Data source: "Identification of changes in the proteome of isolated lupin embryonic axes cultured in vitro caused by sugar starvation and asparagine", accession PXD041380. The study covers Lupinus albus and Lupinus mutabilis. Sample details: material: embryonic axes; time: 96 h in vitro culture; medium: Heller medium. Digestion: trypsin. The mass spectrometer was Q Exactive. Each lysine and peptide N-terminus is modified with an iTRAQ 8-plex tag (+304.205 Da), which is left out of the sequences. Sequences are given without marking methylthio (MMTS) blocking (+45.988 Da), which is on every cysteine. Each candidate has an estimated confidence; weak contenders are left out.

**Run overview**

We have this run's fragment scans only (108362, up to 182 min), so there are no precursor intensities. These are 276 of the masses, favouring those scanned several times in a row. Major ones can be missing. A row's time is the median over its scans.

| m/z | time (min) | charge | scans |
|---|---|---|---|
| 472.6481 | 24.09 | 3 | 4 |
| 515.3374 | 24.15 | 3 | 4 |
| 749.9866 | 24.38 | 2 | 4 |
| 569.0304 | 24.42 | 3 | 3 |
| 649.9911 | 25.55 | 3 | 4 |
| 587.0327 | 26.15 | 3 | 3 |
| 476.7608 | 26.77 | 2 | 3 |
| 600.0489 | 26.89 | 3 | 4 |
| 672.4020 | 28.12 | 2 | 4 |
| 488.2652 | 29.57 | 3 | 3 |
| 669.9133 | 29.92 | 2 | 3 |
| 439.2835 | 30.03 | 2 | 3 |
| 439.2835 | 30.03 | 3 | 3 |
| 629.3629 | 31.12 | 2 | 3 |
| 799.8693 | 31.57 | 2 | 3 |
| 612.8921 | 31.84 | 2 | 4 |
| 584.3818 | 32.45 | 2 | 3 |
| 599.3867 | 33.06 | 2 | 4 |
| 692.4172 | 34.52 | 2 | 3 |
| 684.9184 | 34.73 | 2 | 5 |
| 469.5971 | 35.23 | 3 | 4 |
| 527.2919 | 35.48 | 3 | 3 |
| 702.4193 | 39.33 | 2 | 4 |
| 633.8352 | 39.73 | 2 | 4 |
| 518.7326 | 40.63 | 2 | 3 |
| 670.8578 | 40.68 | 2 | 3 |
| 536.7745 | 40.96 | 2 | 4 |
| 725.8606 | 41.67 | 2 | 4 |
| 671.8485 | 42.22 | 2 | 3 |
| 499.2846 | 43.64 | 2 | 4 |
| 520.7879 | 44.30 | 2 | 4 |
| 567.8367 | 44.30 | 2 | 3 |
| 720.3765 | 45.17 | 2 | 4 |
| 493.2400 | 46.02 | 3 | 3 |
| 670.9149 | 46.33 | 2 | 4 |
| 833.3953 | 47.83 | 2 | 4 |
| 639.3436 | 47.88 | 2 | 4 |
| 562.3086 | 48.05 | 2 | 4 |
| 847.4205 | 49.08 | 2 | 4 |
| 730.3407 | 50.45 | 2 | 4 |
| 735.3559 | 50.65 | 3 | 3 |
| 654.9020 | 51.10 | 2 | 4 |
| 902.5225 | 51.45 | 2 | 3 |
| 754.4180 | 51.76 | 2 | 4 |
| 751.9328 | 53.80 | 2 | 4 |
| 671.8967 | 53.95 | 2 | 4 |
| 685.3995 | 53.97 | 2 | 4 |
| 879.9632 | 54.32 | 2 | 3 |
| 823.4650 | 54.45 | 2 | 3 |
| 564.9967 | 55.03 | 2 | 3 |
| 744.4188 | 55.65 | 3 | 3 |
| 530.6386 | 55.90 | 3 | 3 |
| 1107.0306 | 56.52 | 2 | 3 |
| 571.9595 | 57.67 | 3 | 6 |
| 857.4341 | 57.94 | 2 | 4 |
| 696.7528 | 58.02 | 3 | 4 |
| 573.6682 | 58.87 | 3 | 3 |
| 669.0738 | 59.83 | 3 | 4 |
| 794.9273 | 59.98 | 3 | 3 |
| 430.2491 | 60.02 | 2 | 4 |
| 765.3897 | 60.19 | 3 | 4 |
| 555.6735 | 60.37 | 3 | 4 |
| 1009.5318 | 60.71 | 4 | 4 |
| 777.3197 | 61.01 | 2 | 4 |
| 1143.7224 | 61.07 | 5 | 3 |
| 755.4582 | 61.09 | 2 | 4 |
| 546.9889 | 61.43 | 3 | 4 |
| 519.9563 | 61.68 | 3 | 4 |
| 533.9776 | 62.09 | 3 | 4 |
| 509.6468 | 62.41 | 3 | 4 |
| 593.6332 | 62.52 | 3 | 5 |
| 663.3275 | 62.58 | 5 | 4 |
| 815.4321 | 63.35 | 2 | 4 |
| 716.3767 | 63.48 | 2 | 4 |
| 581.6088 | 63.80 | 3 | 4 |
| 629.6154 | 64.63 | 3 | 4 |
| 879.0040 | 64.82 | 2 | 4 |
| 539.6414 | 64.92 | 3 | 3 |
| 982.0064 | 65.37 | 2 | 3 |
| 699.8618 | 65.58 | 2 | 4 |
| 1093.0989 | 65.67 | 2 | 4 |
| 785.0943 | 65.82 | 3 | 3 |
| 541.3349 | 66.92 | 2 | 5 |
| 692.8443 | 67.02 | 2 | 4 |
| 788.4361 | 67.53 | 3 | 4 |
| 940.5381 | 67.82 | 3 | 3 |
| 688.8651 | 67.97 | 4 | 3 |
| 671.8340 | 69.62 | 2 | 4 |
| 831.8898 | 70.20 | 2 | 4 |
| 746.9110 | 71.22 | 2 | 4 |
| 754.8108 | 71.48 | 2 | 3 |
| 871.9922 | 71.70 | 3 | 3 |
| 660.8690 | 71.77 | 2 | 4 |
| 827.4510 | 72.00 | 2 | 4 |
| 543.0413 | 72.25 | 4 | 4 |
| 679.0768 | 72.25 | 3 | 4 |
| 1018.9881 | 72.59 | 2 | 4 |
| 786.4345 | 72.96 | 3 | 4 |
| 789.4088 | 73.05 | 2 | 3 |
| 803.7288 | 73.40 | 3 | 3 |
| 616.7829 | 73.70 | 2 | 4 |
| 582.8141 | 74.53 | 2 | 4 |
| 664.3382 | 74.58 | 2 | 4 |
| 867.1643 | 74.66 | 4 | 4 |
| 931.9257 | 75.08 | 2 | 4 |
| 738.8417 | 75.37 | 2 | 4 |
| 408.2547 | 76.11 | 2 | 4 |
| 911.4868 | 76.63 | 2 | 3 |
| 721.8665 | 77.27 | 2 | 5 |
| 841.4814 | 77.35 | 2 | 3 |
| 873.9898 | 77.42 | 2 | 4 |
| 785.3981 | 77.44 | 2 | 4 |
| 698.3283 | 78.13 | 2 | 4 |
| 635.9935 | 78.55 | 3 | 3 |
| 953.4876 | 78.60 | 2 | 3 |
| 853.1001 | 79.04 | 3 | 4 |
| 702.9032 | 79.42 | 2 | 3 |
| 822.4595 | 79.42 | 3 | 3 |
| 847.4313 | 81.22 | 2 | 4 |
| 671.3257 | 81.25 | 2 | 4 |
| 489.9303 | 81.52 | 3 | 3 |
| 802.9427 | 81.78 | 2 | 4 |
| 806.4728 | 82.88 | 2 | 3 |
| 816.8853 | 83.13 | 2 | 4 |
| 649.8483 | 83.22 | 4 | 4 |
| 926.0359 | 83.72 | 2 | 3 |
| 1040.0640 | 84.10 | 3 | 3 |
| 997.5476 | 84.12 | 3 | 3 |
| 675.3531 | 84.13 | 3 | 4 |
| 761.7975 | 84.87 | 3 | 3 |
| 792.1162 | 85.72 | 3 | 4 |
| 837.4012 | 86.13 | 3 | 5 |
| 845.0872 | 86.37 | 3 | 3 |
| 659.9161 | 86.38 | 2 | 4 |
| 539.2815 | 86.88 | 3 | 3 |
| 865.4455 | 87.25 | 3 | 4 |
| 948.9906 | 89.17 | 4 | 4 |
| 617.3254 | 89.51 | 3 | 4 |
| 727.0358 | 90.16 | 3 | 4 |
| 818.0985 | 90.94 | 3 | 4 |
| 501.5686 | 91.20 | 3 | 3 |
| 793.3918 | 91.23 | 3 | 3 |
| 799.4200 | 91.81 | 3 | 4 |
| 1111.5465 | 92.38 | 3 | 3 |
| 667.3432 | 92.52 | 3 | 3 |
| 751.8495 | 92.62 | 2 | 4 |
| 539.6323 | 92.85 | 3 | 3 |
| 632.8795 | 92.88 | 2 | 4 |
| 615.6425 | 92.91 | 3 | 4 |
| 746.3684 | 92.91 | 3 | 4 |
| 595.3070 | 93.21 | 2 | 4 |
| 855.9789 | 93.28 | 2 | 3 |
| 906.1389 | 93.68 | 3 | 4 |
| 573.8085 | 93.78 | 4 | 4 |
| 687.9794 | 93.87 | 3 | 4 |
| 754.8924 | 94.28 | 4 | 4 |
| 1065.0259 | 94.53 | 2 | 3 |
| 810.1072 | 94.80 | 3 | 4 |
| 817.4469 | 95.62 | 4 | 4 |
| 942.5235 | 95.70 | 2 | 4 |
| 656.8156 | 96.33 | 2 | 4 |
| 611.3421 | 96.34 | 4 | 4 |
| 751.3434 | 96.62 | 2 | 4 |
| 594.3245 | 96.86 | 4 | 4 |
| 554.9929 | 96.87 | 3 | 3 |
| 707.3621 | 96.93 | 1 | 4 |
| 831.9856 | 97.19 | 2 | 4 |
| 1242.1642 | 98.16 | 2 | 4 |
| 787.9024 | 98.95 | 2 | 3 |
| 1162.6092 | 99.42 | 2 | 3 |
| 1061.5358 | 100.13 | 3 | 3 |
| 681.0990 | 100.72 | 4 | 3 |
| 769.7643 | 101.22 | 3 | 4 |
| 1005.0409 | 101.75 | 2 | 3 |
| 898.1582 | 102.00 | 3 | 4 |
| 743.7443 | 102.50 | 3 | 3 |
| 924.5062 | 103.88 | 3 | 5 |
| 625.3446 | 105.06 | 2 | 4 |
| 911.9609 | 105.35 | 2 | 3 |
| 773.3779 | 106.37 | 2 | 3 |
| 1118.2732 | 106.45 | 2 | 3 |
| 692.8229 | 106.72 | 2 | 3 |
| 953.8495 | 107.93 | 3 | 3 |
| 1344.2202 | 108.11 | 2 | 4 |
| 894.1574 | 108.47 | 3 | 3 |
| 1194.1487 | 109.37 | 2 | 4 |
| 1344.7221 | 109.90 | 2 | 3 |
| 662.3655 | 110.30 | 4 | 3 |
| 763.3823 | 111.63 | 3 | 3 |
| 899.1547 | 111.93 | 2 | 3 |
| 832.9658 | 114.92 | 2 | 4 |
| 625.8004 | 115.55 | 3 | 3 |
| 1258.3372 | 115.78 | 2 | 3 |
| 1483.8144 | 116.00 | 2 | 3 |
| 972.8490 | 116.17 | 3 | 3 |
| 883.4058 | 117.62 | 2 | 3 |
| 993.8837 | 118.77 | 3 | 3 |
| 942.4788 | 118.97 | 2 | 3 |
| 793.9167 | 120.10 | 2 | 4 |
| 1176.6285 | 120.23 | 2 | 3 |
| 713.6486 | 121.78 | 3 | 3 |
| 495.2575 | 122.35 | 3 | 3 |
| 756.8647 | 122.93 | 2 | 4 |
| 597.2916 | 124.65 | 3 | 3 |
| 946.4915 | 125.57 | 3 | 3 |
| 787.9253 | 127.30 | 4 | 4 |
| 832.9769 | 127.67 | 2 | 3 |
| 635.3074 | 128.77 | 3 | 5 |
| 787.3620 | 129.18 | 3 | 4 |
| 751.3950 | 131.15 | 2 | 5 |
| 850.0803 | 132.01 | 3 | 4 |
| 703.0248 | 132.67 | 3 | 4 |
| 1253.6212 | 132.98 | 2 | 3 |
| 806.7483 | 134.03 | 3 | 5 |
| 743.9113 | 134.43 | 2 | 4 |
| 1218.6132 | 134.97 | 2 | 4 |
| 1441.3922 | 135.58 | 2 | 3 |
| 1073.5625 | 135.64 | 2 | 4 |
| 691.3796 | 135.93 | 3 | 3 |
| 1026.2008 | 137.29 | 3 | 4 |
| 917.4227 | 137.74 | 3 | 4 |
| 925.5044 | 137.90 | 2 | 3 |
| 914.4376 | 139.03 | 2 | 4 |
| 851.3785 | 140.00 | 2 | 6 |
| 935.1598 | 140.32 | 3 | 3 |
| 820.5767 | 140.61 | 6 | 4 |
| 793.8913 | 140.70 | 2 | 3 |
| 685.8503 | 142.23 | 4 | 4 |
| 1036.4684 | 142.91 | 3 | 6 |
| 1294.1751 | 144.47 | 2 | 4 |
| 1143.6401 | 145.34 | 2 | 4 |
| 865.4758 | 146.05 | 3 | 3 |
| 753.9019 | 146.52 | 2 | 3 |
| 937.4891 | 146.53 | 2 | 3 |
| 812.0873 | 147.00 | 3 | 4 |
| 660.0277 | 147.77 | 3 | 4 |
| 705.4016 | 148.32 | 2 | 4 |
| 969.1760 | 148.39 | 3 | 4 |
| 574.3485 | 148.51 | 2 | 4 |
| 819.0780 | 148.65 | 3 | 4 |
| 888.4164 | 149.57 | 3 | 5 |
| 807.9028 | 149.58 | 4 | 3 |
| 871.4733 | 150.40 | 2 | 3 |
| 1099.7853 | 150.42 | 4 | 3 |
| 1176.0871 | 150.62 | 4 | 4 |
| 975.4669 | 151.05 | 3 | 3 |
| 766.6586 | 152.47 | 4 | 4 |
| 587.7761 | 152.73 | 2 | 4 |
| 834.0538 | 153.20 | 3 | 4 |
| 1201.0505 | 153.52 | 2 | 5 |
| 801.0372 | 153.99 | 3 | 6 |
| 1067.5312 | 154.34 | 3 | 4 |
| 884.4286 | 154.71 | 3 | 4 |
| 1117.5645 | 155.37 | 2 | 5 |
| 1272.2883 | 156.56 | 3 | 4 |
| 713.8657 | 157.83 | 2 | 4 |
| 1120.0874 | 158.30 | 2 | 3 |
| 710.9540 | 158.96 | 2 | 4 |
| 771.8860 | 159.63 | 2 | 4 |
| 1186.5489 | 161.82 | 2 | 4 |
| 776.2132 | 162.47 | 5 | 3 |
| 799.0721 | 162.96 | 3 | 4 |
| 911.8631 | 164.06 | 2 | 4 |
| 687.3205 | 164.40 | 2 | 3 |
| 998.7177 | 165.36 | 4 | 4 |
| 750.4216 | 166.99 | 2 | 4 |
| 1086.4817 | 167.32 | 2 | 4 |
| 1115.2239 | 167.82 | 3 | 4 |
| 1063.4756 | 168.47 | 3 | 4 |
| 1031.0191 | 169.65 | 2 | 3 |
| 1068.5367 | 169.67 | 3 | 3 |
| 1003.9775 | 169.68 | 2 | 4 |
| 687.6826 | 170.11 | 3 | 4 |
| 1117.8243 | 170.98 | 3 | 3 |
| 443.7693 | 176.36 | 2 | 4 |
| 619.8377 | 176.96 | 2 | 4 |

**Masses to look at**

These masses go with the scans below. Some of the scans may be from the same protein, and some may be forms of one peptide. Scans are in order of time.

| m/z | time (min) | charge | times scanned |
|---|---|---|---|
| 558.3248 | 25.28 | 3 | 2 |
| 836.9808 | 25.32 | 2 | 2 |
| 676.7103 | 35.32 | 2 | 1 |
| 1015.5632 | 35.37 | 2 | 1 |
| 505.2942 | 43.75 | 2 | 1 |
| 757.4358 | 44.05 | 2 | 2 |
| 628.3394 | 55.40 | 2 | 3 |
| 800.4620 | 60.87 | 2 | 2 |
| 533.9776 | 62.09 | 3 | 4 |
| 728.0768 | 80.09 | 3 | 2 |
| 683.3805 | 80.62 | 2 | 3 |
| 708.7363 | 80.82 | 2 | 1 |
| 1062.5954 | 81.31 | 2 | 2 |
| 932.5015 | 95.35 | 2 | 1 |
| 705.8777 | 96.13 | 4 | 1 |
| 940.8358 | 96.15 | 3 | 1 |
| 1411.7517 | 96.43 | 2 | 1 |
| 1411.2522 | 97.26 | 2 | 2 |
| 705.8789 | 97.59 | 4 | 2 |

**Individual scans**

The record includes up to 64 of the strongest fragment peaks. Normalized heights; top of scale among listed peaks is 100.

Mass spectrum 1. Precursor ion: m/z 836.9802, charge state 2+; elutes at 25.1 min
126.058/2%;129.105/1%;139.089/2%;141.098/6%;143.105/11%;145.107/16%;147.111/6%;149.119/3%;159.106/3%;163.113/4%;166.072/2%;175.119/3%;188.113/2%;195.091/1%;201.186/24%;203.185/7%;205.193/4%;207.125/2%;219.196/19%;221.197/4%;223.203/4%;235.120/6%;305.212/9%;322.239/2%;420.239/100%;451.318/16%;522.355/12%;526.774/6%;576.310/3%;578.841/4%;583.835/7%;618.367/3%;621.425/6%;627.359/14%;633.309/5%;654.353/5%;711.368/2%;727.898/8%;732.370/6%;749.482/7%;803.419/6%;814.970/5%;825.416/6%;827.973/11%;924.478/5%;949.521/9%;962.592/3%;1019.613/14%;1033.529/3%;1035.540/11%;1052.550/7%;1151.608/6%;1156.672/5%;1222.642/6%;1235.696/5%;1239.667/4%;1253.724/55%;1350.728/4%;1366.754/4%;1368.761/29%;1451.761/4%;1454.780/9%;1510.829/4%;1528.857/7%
Putative IDs:
* DPHGNVQVAK - 0.99
Protein: Pyrophosphate--fructose 6-phosphate 1-phosphotransferase subunit beta (PFP-BETA, A0AAV1VWG0, Lupinus luteus)
Fragment annotation: internal-PH-CO at 207.125, internal-PH at 235.120, tag ion at 305.212, b1 at 420.239, y1 at 451.318, y2 at 522.355, b7++ at 526.774, b8++ at 576.310, y8++ at 578.841, y3 at 621.425, internal-PHGNVQ at 633.309, b3 at 654.353, b4 at 711.368, y4 at 749.482, b5 at 825.416, prec-H2O++ at 827.973, b6 at 924.478, y6 at 962.592, y7 at 1019.613, b7 at 1052.550, b8 at 1151.608, y8 at 1156.672, b9 at 1222.642, y9 at 1253.724

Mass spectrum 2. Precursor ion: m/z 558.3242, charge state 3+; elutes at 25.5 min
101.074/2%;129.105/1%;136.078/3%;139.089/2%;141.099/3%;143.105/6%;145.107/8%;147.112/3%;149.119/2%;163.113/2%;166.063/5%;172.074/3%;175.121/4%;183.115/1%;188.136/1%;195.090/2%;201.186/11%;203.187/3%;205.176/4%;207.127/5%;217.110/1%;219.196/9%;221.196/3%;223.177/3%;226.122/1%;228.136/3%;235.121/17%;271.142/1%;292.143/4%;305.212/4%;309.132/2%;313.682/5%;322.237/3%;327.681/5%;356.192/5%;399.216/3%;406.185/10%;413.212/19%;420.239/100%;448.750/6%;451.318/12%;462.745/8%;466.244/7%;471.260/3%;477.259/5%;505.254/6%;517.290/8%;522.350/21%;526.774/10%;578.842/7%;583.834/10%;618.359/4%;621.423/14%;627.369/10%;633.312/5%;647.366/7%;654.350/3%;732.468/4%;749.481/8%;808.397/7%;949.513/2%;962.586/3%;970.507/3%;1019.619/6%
The same neutral mass as scan 1, at another charge and at about the same time. Recurring here: that scan's b7++, y1, y2, y3, y4, y6, y7 and y8++.
Putative IDs:
* DPHGNVQVAK - 0.99
Protein: Pyrophosphate--fructose 6-phosphate 1-phosphotransferase subunit beta (PFP-BETA, A0AAV1VWG0, Lupinus luteus)
Fragment annotation: internal-VQ at 228.136, internal-GNV at 271.142, tag ion at 305.212, internal-HGN at 309.132, b3++ at 327.681, b4++ at 356.192, internal-PHGN at 406.185, b5++ at 413.212, b1 at 420.239, y1 at 451.318, b6++ at 462.745, internal-PHGNV at 505.254, b2 at 517.290, y2 at 522.350, b7++ at 526.774, y8++ at 578.842, y3 at 621.423, y9++ at 627.369, internal-PHGNVQ at 633.312, b3 at 654.350, y4 at 749.481, b5-NH3 at 808.397, y6 at 962.586, y7 at 1019.619

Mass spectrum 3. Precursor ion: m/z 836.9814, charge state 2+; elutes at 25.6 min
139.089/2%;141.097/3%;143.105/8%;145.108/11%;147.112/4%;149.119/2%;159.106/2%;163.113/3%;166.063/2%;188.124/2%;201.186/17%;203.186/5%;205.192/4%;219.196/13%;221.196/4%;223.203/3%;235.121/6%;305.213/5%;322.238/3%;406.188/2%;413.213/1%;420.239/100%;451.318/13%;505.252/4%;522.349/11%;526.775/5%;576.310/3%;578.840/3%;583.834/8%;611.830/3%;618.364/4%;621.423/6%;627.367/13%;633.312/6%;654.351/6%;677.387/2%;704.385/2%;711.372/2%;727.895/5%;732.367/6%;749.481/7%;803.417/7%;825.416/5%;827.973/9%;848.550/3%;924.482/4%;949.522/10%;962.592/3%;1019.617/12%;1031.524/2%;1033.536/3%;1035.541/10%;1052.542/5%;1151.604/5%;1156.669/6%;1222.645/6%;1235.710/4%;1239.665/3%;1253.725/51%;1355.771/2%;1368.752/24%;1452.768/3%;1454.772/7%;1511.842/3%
Same precursor as scan 1. The peaks in common include scan 1's y1, y3, y4, y6, y7, y8, y8++ and y9.
Putative IDs:
* DPHGNVQVAK - 0.99
Protein: Pyrophosphate--fructose 6-phosphate 1-phosphotransferase subunit beta (PFP-BETA, A0AAV1VWG0, Lupinus luteus)
Fragment annotation: tag ion at 305.213, b5++ at 413.213, b1 at 420.239, y1 at 451.318, internal-PHGNV at 505.252, b7++ at 526.775, b8++ at 576.310, y8++ at 578.840, b9++ at 611.830, y3 at 621.423, y9++ at 627.367, internal-PHGNVQ at 633.312, b3 at 654.351, b4 at 711.372, y4 at 749.481, b5 at 825.416, prec-H2O++ at 827.973, y5 at 848.550, b6 at 924.482, y6 at 962.592, y7 at 1019.617, b7 at 1052.542, b8 at 1151.604, y8 at 1156.669, b9 at 1222.645, y9 at 1253.725

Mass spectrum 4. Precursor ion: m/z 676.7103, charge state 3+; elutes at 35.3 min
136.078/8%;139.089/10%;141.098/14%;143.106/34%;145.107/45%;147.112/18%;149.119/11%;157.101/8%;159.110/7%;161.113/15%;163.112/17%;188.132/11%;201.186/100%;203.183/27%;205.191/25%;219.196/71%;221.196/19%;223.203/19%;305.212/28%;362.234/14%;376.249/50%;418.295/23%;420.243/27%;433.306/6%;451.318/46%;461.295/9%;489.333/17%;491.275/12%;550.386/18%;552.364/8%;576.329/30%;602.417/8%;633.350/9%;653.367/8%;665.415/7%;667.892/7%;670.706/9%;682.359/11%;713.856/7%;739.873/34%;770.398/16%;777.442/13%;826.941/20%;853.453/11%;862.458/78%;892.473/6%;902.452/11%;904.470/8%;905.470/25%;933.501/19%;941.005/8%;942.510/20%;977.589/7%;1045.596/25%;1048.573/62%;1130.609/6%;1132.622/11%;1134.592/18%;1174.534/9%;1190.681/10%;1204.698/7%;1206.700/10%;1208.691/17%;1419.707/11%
Putative IDs:
* AILSSSNRDDDVK - 0.85
Protein: Putative acyl-CoA oxidase (Lalb_Chr12g0207031, A0A6A4PNR3, Lupinus albus)
Fragment annotation: tag ion at 305.212, b1 at 376.249, y1-H2O at 433.306, y1 at 451.318, b2 at 489.333, y2 at 550.386, b3 at 602.417, y3 at 665.415, prec-H2O+++ at 670.706, b10++ at 682.359, y10++ at 713.856, b11++ at 739.873, y11++ at 770.398, y12++ at 826.941

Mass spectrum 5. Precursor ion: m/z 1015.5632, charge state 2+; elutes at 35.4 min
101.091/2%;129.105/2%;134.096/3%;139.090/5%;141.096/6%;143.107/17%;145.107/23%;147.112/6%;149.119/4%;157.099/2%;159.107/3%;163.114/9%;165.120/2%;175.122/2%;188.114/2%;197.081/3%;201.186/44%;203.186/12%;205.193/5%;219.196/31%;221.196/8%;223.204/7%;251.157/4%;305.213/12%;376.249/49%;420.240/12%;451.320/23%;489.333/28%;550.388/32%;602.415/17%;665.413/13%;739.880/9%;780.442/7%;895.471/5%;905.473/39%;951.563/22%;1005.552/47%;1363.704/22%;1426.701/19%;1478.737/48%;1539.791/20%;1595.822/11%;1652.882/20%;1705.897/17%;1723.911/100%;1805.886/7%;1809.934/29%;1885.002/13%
Putative IDs:
* AILSSSNRDDDVK isolated at M+2 - 0.99
Protein: Putative acyl-CoA oxidase (Lalb_Chr12g0207031, A0A6A4PNR3, Lupinus albus)
Fragment annotation: tag ion at 305.213, b1 at 376.249, y1 at 451.320, b2 at 489.333, y2 at 550.388, b3 at 602.415, y3 at 665.413, b11++ at 739.880, y4 at 780.442, y5 at 895.471, prec-H2O++ at 1005.552, b10 at 1363.704, y10 at 1426.701, b11 at 1478.737, y11 at 1539.791, y12 at 1652.882

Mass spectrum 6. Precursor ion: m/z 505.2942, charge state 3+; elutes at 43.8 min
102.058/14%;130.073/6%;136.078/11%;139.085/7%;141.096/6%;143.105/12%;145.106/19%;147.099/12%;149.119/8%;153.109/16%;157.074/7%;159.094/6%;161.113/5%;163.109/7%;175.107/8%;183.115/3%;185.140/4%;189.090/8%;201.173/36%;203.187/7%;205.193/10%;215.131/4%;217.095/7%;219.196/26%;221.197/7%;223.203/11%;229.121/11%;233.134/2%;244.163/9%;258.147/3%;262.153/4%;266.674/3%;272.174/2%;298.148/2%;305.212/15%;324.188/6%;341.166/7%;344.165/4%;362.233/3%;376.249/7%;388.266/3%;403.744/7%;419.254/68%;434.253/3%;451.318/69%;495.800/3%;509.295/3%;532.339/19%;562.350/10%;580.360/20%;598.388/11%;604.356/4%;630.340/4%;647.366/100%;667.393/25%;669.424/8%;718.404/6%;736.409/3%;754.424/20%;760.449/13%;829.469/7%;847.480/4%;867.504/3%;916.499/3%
Putative IDs:
* NLDLSSEK - 0.99
Protein: Beta-galactosidase (Lalb_Chr24g0394561, A0A6A4NGE6, Lupinus albus)
Fragment annotation: tag ion at 305.212, b1 at 419.254, y5++ at 434.253, y1 at 451.318, b2 at 532.339, y2-H2O at 562.350, y2 at 580.360, b3-NH3 at 630.340, b3 at 647.366, y3 at 667.393, y4-H2O at 736.409, y4 at 754.424, b4 at 760.449, b5-H2O at 829.469, b5 at 847.480, y5 at 867.504, b6-H2O at 916.499

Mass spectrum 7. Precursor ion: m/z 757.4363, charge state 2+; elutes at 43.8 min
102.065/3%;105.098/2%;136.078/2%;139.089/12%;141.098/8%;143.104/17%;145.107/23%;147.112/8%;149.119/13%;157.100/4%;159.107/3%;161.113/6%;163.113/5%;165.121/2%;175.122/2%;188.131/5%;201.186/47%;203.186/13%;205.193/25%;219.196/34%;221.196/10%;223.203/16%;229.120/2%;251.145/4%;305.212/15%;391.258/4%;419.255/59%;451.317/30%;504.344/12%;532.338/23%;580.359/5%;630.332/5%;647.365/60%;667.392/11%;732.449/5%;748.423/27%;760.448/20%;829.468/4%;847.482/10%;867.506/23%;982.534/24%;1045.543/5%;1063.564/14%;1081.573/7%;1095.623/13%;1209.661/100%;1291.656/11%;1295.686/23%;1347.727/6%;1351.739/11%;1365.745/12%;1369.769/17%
Same neutral mass as scan 6, at another charge and at about the same time. Shared peaks include that scan's b2, b3, b4, b5, y1, y2, y3 and y5.
Putative IDs:
* NLDLSSEK - 0.99
Protein: Beta-galactosidase (Lalb_Chr24g0394561, A0A6A4NGE6, Lupinus albus)
Fragment annotation: tag ion at 305.212, a1 at 391.258, b1 at 419.255, y1 at 451.317, a2 at 504.344, b2 at 532.338, y2 at 580.359, b3-NH3 at 630.332, b3 at 647.365, y3 at 667.392, a4 at 732.449, b4 at 760.448, b5-H2O at 829.468, b5 at 847.482, y5 at 867.506, y6 at 982.534, b7-H2O at 1045.543, b7 at 1063.564, y7 at 1095.623

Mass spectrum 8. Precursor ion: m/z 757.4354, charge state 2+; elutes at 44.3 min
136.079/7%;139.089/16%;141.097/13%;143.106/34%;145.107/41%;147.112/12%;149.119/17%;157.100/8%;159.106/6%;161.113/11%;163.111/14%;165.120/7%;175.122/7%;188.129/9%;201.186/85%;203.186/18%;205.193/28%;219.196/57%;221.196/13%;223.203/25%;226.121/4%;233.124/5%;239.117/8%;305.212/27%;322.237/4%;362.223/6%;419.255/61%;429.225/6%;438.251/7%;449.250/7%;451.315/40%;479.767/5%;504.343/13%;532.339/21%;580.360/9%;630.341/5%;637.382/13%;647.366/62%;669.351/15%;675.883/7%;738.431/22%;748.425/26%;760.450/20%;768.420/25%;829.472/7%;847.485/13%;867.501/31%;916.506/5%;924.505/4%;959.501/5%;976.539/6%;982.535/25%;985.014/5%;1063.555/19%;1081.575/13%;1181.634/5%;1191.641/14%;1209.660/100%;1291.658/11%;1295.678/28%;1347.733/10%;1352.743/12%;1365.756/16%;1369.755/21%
Same precursor as scan 7. The peaks in common include that scan's b3, b4, b5, b7, y1, y2, y5 and y6.
Putative IDs:
* NLDLSSEK - 0.99
Protein: Beta-galactosidase (Lalb_Chr24g0394561, A0A6A4NGE6, Lupinus albus)
Fragment annotation: tag ion at 305.212, b1 at 419.255, y1 at 451.315, a2 at 504.343, b2 at 532.339, y2 at 580.360, b3-NH3 at 630.341, b3 at 647.366, prec-H2O++ at 748.425, b4 at 760.450, b5-H2O at 829.472, b5 at 847.485, y5 at 867.501, b6-H2O at 916.506, y6 at 982.535, b7 at 1063.555
Apparently also in the isolation window: GSYGVVGSAVDTHTGEK [z=3] - y3 at 637.382, b4 at 669.351, y4 at 738.431, b5 at 768.420, b7 at 924.505, y6 at 976.539

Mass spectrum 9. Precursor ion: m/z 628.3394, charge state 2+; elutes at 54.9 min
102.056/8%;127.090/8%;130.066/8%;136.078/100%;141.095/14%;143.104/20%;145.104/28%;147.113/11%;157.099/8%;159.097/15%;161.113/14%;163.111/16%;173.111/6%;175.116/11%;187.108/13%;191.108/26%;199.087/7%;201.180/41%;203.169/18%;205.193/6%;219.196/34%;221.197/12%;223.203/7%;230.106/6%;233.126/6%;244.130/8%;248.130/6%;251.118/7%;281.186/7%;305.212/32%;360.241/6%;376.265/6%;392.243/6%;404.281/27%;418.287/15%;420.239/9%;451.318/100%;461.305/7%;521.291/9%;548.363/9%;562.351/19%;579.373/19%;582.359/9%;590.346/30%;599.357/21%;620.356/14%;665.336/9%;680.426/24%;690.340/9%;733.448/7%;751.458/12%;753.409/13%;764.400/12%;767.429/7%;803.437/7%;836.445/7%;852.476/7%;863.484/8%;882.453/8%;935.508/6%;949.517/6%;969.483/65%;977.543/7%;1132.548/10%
Putative IDs: no confident match
Seems to contain ions of: VGEYTDYATQK [z=3] - y1 at 451.318, b2 at 461.305, y2 at 579.373, b3 at 590.346, y3 at 680.426, y4 at 751.458, b4 at 753.409, b6 at 969.483, b7 at 1132.548

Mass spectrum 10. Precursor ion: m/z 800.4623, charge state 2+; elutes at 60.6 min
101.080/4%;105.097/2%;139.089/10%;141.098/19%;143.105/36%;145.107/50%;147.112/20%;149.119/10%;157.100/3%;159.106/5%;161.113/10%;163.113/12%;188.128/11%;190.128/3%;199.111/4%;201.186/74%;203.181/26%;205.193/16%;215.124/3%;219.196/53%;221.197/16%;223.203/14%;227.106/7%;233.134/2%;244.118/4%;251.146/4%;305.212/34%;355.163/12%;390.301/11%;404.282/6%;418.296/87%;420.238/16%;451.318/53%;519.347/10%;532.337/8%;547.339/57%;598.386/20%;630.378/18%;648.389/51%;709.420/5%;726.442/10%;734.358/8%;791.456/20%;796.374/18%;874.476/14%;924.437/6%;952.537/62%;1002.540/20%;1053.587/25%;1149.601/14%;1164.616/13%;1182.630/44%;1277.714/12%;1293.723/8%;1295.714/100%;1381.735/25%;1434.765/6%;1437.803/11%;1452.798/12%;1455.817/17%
Putative IDs:
* IETPEQFK - 0.99
Protein: Pyrophosphate--fructose 6-phosphate 1-phosphotransferase subunit beta (PFP-BETA, A0AAV1VWG0, Lupinus luteus)
Fragment annotation: tag ion at 305.212, internal-PEQ at 355.163, a1 at 390.301, b1 at 418.296, y1 at 451.318, a2 at 519.347, b2 at 547.339, y2 at 598.386, b3-H2O at 630.378, b3 at 648.389, y3-NH3 at 709.420, y3 at 726.442, prec-H2O++ at 791.456, b5 at 874.476, y5 at 952.537, b6 at 1002.540, y6 at 1053.587, b7 at 1149.601, y7-H2O at 1164.616, y7 at 1182.630

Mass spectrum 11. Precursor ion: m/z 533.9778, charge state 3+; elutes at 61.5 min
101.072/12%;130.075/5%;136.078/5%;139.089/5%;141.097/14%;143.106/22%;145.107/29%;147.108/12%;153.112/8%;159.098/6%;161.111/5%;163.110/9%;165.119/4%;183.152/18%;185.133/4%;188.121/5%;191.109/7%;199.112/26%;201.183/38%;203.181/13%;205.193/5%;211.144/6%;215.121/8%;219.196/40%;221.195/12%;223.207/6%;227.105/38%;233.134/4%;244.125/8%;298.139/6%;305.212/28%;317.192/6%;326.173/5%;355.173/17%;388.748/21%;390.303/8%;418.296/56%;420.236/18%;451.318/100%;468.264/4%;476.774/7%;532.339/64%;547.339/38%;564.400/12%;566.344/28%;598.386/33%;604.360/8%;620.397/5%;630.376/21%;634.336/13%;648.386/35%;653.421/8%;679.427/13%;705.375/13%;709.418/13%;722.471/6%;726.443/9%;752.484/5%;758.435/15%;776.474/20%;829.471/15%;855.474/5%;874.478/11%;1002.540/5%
The same neutral mass as scan 10, at another charge. Recurring here: scan 10's b1, b2, b3, b5, b6, y1, y2 and y3.
Putative IDs:
* IETPEQFK - 0.99
Protein: Pyrophosphate--fructose 6-phosphate 1-phosphotransferase subunit beta (PFP-BETA, A0AAV1VWG0, Lupinus luteus)
Fragment annotation: imm Q at 101.072, tag ion at 305.212, a1 at 390.303, b1 at 418.296, y1 at 451.318, y5-NH3++ at 468.264, y5++ at 476.774, b2 at 547.339, y2 at 598.386, a3 at 620.397, b3-H2O at 630.376, b3 at 648.386, y3-NH3 at 709.418, y3 at 726.443, b5 at 874.478, b6 at 1002.540

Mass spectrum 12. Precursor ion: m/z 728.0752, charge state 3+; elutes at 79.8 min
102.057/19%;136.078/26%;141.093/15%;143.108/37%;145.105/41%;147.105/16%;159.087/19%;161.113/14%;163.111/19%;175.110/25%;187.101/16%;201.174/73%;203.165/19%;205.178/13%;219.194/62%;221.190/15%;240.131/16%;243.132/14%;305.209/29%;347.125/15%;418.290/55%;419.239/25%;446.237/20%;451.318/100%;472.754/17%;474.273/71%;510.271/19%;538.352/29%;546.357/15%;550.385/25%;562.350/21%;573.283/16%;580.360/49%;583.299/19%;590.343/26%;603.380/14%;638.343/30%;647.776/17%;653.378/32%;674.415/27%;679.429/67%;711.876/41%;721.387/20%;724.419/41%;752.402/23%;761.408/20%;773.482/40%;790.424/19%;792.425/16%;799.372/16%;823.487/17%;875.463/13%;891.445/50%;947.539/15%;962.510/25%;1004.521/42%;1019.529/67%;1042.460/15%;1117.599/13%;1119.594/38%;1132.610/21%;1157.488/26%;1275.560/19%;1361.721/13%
Putative IDs:
* LGQAVSGGELELADSK - 0.98
Protein: Protein TIC110, chloroplastic (LLUT_LOCUS8767, A0AAV1WFR8, Lupinus luteus)
Fragment annotation: y1 at 451.318, y2 at 538.352, b3 at 603.380, y3 at 653.378, b4 at 674.415, y4 at 724.419, b5 at 773.482, y13++ at 790.424

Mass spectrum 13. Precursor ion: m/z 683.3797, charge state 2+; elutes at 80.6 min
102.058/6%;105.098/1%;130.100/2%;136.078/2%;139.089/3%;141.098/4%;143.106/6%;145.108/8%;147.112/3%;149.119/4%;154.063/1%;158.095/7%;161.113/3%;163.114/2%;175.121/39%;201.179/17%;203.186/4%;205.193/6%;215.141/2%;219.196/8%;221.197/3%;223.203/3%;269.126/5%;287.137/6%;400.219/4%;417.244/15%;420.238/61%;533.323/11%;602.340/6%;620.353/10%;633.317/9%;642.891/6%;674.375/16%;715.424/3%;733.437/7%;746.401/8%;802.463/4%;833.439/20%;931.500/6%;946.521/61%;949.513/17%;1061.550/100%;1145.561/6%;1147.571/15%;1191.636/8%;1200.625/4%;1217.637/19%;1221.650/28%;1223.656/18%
Putative IDs:
* DLSLSELER - 0.90
* DLSISELER - 0.10
I/L variants: identical fragment masses.
Protein: Glutamate dehydrogenase (Lalb_Chr09g0324161, A0A6A4PZJ1, Lupinus albus)
Fragment annotation, assuming the first: y2-NH3 at 287.137, y3-NH3 at 400.219, y3 at 417.244, b1 at 420.238, b2 at 533.323, b3-H2O at 602.340, b3 at 620.353, y5 at 633.317, prec-H2O++ at 674.375, b4-H2O at 715.424, b4 at 733.437, y6 at 746.401, b5-H2O at 802.463, y7 at 833.439, b6-H2O at 931.500, y8 at 946.521, b6 at 949.513, b8 at 1191.636

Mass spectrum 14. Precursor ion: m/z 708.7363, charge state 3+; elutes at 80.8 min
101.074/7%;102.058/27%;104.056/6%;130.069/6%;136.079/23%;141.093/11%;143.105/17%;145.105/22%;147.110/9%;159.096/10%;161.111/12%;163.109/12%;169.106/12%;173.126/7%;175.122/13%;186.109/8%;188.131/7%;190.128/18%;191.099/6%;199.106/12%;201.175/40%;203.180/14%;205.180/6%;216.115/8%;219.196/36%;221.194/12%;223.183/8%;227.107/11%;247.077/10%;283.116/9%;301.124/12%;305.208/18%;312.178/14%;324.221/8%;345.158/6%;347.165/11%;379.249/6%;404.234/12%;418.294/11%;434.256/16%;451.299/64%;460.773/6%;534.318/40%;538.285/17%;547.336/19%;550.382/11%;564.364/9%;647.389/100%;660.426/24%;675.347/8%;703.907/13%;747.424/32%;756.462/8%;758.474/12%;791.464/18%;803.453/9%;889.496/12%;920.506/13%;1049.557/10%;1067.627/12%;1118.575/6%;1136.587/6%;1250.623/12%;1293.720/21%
Putative IDs:
* EILMEESNVQPVK - 0.99
Protein: Serine/threonine-protein phosphatase (Lalb_Chr13g0294971, A0A6A4PHX6, Lupinus albus)
Fragment annotation: imm M at 104.056, y3++ at 324.221, b1 at 434.256, b2 at 547.336, y2 at 550.382, b3 at 660.426, y4-NH3 at 758.474, b4 at 791.464, b5 at 920.506, b6 at 1049.557, b7-H2O at 1118.575, b7 at 1136.587, b8 at 1250.623

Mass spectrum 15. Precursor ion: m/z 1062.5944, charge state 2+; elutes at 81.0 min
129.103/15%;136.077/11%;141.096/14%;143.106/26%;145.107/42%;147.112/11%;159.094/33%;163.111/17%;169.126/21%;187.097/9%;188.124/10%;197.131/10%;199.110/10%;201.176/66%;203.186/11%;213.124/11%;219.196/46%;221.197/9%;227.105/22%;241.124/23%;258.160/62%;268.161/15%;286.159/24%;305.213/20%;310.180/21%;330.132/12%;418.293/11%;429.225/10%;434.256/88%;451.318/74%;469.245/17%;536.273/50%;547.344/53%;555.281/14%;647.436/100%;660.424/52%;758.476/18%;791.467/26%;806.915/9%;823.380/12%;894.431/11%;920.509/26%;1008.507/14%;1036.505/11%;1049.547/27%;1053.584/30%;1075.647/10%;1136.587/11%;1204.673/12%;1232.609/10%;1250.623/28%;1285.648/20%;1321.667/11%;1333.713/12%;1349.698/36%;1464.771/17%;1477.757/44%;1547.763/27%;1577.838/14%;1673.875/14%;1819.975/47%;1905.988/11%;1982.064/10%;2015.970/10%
The same neutral mass as scan 14, in a different charge state and at about the same time. The peaks in common include that scan's b1, b2, b3, b4, b5, b6, b7 and b8.
Putative IDs:
* EILMEESNVQPVK - 0.99
Protein: Serine/threonine-protein phosphatase (Lalb_Chr13g0294971, A0A6A4PHX6, Lupinus albus)
Fragment annotation: internal-PV at 197.131, tag ion at 305.213, b1 at 434.256, y1 at 451.318, b2 at 547.344, y3 at 647.436, b3 at 660.424, y4-NH3 at 758.476, b4 at 791.467, b5 at 920.509, b6 at 1049.547, prec-H2O++ at 1053.584, y7 at 1075.647, b7 at 1136.587, y8 at 1204.673, b8-H2O at 1232.609, b8 at 1250.623, y9 at 1333.713, b9 at 1349.698, y10 at 1464.771, b10 at 1477.757, y11 at 1577.838, b12 at 1673.875

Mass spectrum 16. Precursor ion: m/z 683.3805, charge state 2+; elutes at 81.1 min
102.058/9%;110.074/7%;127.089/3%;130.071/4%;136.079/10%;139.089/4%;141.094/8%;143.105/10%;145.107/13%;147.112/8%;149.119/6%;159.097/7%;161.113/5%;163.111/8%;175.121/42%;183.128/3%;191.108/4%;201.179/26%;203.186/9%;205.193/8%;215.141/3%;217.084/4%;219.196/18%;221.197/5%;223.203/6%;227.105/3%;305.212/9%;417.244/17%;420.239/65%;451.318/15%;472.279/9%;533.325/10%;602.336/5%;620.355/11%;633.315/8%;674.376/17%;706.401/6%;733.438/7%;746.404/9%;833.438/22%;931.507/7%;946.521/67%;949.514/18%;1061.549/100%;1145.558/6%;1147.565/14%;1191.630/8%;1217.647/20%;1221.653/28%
The same precursor as scan 13. The peaks in common include scan 13's b4, b6, b8, y3, y5, y6, y7 and y8.
Putative IDs:
* DLSLSELER - 0.90
* DLSISELER - 0.10
I/L variants: identical fragment masses.
Protein: Glutamate dehydrogenase (Lalb_Chr09g0324161, A0A6A4PZJ1, Lupinus albus)
Fragment annotation, assuming the first: y1 at 175.121, tag ion at 305.212, y3 at 417.244, b1 at 420.239, b2 at 533.325, b3-H2O at 602.336, b3 at 620.355, y5 at 633.315, prec-H2O++ at 674.376, b4 at 733.438, y6 at 746.404, y7 at 833.438, b6-H2O at 931.507, y8 at 946.521, b6 at 949.514, b8 at 1191.630

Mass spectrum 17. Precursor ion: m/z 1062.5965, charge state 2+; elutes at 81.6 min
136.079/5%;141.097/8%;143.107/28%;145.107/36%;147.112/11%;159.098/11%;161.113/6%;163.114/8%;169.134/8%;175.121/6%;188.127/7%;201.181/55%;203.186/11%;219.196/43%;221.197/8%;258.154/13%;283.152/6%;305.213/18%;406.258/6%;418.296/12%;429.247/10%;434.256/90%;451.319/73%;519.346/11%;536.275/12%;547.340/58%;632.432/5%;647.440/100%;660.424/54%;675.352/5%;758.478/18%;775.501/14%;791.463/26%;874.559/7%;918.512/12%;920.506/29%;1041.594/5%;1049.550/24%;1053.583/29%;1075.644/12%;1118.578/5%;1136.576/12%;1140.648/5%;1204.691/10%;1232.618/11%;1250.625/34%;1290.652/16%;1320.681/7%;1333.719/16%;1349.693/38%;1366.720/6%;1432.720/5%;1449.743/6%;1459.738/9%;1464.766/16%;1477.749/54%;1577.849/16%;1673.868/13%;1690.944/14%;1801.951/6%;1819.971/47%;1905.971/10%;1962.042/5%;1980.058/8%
The same precursor as scan 15. The peaks in common include that scan's b12, y1, y3, y7, y8, y9, y10 and y11.
Putative IDs:
* EILMEESNVQPVK - 0.99
Protein: Serine/threonine-protein phosphatase (Lalb_Chr13g0294971, A0A6A4PHX6, Lupinus albus)
Fragment annotation: tag ion at 305.213, a1 at 406.258, b1 at 434.256, y1 at 451.319, a2 at 519.346, b2 at 547.340, a3 at 632.432, y3 at 647.440, b3 at 660.424, y4-NH3 at 758.478, y4 at 775.501, b4 at 791.463, y5 at 874.559, b5 at 920.506, b6 at 1049.550, prec-H2O++ at 1053.583, y7 at 1075.644, b7-H2O at 1118.578, b7 at 1136.576, y8 at 1204.691, b8-H2O at 1232.618, b8 at 1250.625, y9 at 1333.719, b9 at 1349.693, b10-H2O at 1459.738, y10 at 1464.766, b10 at 1477.749, y11 at 1577.849, b12 at 1673.868, y12 at 1690.944

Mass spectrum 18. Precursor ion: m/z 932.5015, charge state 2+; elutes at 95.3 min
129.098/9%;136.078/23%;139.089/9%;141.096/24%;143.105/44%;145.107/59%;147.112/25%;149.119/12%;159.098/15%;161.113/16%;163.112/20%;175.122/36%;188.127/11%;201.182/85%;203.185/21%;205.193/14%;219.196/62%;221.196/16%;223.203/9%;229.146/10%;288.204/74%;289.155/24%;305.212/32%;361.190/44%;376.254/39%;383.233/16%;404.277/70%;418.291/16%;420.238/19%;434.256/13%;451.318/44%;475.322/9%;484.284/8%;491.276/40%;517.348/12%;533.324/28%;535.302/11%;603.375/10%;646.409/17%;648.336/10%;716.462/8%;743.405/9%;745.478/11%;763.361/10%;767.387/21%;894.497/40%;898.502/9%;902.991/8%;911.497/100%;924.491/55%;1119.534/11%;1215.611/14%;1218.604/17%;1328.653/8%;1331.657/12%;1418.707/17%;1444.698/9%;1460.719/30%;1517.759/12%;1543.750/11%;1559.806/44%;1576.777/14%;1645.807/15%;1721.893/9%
Putative IDs:
* VQ(deam)IVQLDDSTGDIR - 0.99
Protein: Uncharacterized protein (LLUT_LOCUS33993, A0AAV1YG89, Lupinus luteus)
Fragment annotation: y1 at 175.122, y2 at 288.204, tag ion at 305.212, b1 at 404.277, b2 at 533.324, b3 at 646.409, y6 at 648.336, b4 at 745.478, y7 at 763.361, y10 at 1119.534, y11 at 1218.604, y12 at 1331.657, y13 at 1460.719, b12 at 1576.777

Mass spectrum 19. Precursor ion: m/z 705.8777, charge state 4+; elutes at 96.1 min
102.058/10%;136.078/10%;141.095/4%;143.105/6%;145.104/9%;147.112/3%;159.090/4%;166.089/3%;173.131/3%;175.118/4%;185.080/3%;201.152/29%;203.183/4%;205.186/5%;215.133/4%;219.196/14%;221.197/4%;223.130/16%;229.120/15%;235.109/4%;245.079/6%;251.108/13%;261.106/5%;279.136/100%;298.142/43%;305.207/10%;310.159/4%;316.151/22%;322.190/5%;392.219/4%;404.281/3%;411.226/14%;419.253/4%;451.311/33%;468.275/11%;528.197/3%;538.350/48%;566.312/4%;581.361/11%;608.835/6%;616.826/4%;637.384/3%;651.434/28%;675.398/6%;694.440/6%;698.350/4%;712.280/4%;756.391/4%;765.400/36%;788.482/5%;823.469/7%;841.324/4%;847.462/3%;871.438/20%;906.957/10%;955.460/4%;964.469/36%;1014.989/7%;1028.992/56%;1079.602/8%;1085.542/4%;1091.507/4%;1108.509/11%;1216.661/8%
Putative IDs:
* YIIEAANHPTDPDADEILSK - 0.99
Protein: Glutamate dehydrogenase (Lalb_Chr09g0324161, A0A6A4PZJ1, Lupinus albus)
Fragment annotation: internal-DE at 245.079, b1 at 468.275, internal-PDADE at 528.197, y2 at 538.350, b2 at 581.361, b8++ at 608.835, y3 at 651.434, b3 at 694.440, b11-H2O++ at 756.391, b11++ at 765.400, b13++ at 871.438, b14++ at 906.957, b15-H2O++ at 955.460, b15++ at 964.469, b16++ at 1028.992, b7 at 1079.602, b17++ at 1085.542, b8 at 1216.661

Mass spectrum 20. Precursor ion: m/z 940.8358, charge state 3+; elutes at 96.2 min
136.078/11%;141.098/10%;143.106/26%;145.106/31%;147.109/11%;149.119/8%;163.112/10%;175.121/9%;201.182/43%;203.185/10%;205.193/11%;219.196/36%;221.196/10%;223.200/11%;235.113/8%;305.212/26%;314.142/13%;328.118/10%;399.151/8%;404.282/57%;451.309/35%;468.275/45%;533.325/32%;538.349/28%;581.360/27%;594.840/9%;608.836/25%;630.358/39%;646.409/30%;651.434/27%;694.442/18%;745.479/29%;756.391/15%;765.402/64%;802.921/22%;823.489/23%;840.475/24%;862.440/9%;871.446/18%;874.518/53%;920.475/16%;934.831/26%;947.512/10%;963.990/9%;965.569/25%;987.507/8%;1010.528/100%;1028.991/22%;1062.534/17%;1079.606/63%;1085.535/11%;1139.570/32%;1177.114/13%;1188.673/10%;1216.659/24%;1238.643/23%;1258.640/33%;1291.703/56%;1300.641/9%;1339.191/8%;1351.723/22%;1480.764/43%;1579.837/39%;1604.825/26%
Same neutral mass as scan 19, at another charge and at about the same time. Recurring here: scan 19's b8, b8++, b11++, b13++, b16++, b17++, y2 and y3.
Putative IDs:
* YIIEAANHPTDPDADEILSK - 0.99
Protein: Glutamate dehydrogenase (Lalb_Chr09g0324161, A0A6A4PZJ1, Lupinus albus)
Fragment annotation: imm Y at 136.078, tag ion at 305.212, internal-DPDA at 399.151, b1 at 468.275, y2 at 538.349, b2 at 581.360, b8++ at 608.836, y3 at 651.434, b3 at 694.442, b11-H2O++ at 756.391, b11++ at 765.402, y12++ at 802.921, b4 at 823.489, b13-H2O++ at 862.440, b13++ at 871.446, prec-H2O+++ at 934.831, y15++ at 963.990, b6 at 965.569, b16++ at 1028.991, b7 at 1079.606, b17++ at 1085.535, y19++ at 1177.114, a8 at 1188.673, b8 at 1216.659, y9 at 1291.703, y12 at 1604.825

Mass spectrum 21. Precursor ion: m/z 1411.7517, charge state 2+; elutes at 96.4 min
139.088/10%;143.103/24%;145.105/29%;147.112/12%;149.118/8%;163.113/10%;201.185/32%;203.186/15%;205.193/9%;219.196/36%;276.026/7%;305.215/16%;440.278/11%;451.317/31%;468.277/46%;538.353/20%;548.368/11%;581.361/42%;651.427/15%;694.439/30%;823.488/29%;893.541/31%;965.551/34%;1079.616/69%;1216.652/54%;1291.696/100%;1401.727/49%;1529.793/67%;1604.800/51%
Putative IDs:
* YIIEAANHPTDPDADEILSK isolated at M+2 - 0.99
Protein: Glutamate dehydrogenase (Lalb_Chr09g0324161, A0A6A4PZJ1, Lupinus albus)
Fragment annotation: a1 at 440.278, y1 at 451.317, b1 at 468.277, y2 at 538.353, b2 at 581.361, y3 at 651.427, b3 at 694.439, b4 at 823.488, b6 at 965.551, b7 at 1079.616, b8 at 1216.652, y9 at 1291.696, prec-H2O++ at 1401.727, b11 at 1529.793, y12 at 1604.800

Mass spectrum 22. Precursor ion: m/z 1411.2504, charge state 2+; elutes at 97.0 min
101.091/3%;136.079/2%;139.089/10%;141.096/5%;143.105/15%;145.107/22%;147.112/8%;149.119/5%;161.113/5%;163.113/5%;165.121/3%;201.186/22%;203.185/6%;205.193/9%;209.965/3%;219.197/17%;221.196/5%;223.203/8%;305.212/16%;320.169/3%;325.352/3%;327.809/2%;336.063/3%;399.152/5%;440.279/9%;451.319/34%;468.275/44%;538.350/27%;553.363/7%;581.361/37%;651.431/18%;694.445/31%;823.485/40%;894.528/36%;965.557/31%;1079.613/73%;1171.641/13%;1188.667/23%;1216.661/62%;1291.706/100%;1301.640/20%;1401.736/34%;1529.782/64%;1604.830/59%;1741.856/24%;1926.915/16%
Putative IDs:
* YIIEAANHPTDPDADEILSK isolated at M+1 - 0.99
Protein: Glutamate dehydrogenase (Lalb_Chr09g0324161, A0A6A4PZJ1, Lupinus albus)
Fragment annotation: tag ion at 305.212, internal-DPDA at 399.152, a1 at 440.279, y1 at 451.319, b1 at 468.275, y2 at 538.350, a2 at 553.363, b2 at 581.361, y3 at 651.431, b3 at 694.445, b4 at 823.485, b5 at 894.528, b6 at 965.557, b7 at 1079.613, a8 at 1188.667, b8 at 1216.661, y9 at 1291.706, prec-H2O++ at 1401.736, b11 at 1529.782, y12 at 1604.830, b13 at 1741.856

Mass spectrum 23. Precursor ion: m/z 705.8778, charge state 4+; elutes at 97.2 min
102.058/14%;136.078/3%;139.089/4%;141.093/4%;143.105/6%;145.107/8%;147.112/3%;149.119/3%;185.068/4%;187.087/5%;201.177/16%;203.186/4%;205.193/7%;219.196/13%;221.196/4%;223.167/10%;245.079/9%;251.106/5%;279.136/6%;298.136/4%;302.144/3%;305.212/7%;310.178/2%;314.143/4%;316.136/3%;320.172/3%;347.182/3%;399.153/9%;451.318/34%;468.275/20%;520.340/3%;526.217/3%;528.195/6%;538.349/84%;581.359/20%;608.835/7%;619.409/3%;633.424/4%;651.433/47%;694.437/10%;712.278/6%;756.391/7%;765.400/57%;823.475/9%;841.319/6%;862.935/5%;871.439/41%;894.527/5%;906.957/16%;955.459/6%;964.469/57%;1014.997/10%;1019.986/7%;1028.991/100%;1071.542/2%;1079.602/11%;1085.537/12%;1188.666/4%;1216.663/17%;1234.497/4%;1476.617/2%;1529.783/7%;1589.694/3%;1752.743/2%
The same precursor as scan 19. Recurring here: scan 19's b11++, b13++, b14++, b15++, b16++, b17++, y2 and y3.
Putative IDs:
* YIIEAANHPTDPDADEILSK - 0.99
Protein: Glutamate dehydrogenase (Lalb_Chr09g0324161, A0A6A4PZJ1, Lupinus albus)
Fragment annotation: tag ion at 305.212, internal-DPDA at 399.153, y1 at 451.318, b1 at 468.275, y2-H2O at 520.340, internal-PTDPD at 526.217, internal-PDADE at 528.195, y2 at 538.349, b2 at 581.359, b8++ at 608.835, y3-H2O at 633.424, y3 at 651.433, b3 at 694.437, b11-H2O++ at 756.391, b11++ at 765.400, b13++ at 871.439, b5 at 894.527, b14++ at 906.957, b15-H2O++ at 955.459, b15++ at 964.469, b16-H2O++ at 1019.986, b16++ at 1028.991, b7 at 1079.602, b17++ at 1085.537, a8 at 1188.666, b8 at 1216.663, b11 at 1529.783

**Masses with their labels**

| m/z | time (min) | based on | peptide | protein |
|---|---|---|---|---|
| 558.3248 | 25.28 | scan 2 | DPHGNVQVAK | PFP-BETA |
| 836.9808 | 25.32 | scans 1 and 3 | DPHGNVQVAK | PFP-BETA |
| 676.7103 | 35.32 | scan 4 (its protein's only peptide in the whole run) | AILSSSNRDDDVK | Putative acyl-CoA oxidase (A0A6A4PNR3) (rests on one peptide) |
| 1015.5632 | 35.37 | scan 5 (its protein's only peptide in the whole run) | AILSSSNRDDDVK isolated at M+2 | Putative acyl-CoA oxidase (A0A6A4PNR3) (rests on one peptide) |
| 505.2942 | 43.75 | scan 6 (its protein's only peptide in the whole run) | NLDLSSEK | Beta-galactosidase (A0A6A4NGE6) (rests on one peptide) |
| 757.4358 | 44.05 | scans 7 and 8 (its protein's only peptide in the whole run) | NLDLSSEK | Beta-galactosidase (A0A6A4NGE6) (rests on one peptide) |
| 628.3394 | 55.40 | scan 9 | unknown | - |
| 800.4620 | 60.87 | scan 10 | IETPEQFK | PFP-BETA |
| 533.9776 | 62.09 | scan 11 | IETPEQFK | PFP-BETA |
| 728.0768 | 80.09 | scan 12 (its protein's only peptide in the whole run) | LGQAVSGGELELADSK | Protein TIC110, chloroplastic (A0AAV1WFR8) (rests on one peptide) |
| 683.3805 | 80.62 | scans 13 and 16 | DLSLSELER | Glutamate dehydrogenase (A0A6A4PZJ1) |
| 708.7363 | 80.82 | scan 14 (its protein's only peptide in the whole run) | EILMEESNVQPVK | Serine/threonine-protein phosphatase (A0A6A4PHX6) (rests on one peptide) |
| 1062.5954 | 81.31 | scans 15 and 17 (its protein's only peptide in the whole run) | EILMEESNVQPVK | Serine/threonine-protein phosphatase (A0A6A4PHX6) (rests on one peptide) |
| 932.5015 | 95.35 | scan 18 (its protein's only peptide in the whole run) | VQ(deam)IVQLDDSTGDIR | Uncharacterized protein (A0AAV1YG89) (rests on one peptide) |
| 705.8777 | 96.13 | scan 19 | YIIEAANHPTDPDADEILSK | Glutamate dehydrogenase (A0A6A4PZJ1) |
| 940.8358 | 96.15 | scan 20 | YIIEAANHPTDPDADEILSK | Glutamate dehydrogenase (A0A6A4PZJ1) |
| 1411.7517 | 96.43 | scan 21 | YIIEAANHPTDPDADEILSK isolated at M+2 | Glutamate dehydrogenase (A0A6A4PZJ1) |
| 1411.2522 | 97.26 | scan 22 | YIIEAANHPTDPDADEILSK isolated at M+1 | Glutamate dehydrogenase (A0A6A4PZJ1) |
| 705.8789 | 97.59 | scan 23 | YIIEAANHPTDPDADEILSK | Glutamate dehydrogenase (A0A6A4PZJ1) |

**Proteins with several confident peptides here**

- Scans 1, 2, 3, 10 and 11: 2 peptides of Pyrophosphate--fructose 6-phosphate 1-phosphotransferase subunit beta (PFP-BETA, A0AAV1VWG0, Lupinus luteus). These scans cover residues 174-181 and 396-405 of its 569 residues.
- Scans 13, 16, 19, 20, 21, 22 and 23: 2 peptides of Glutamate dehydrogenase (Lalb_Chr09g0324161, A0A6A4PZJ1, Lupinus albus). These scans cover residues 111-119 and 306-325 of its 411 residues.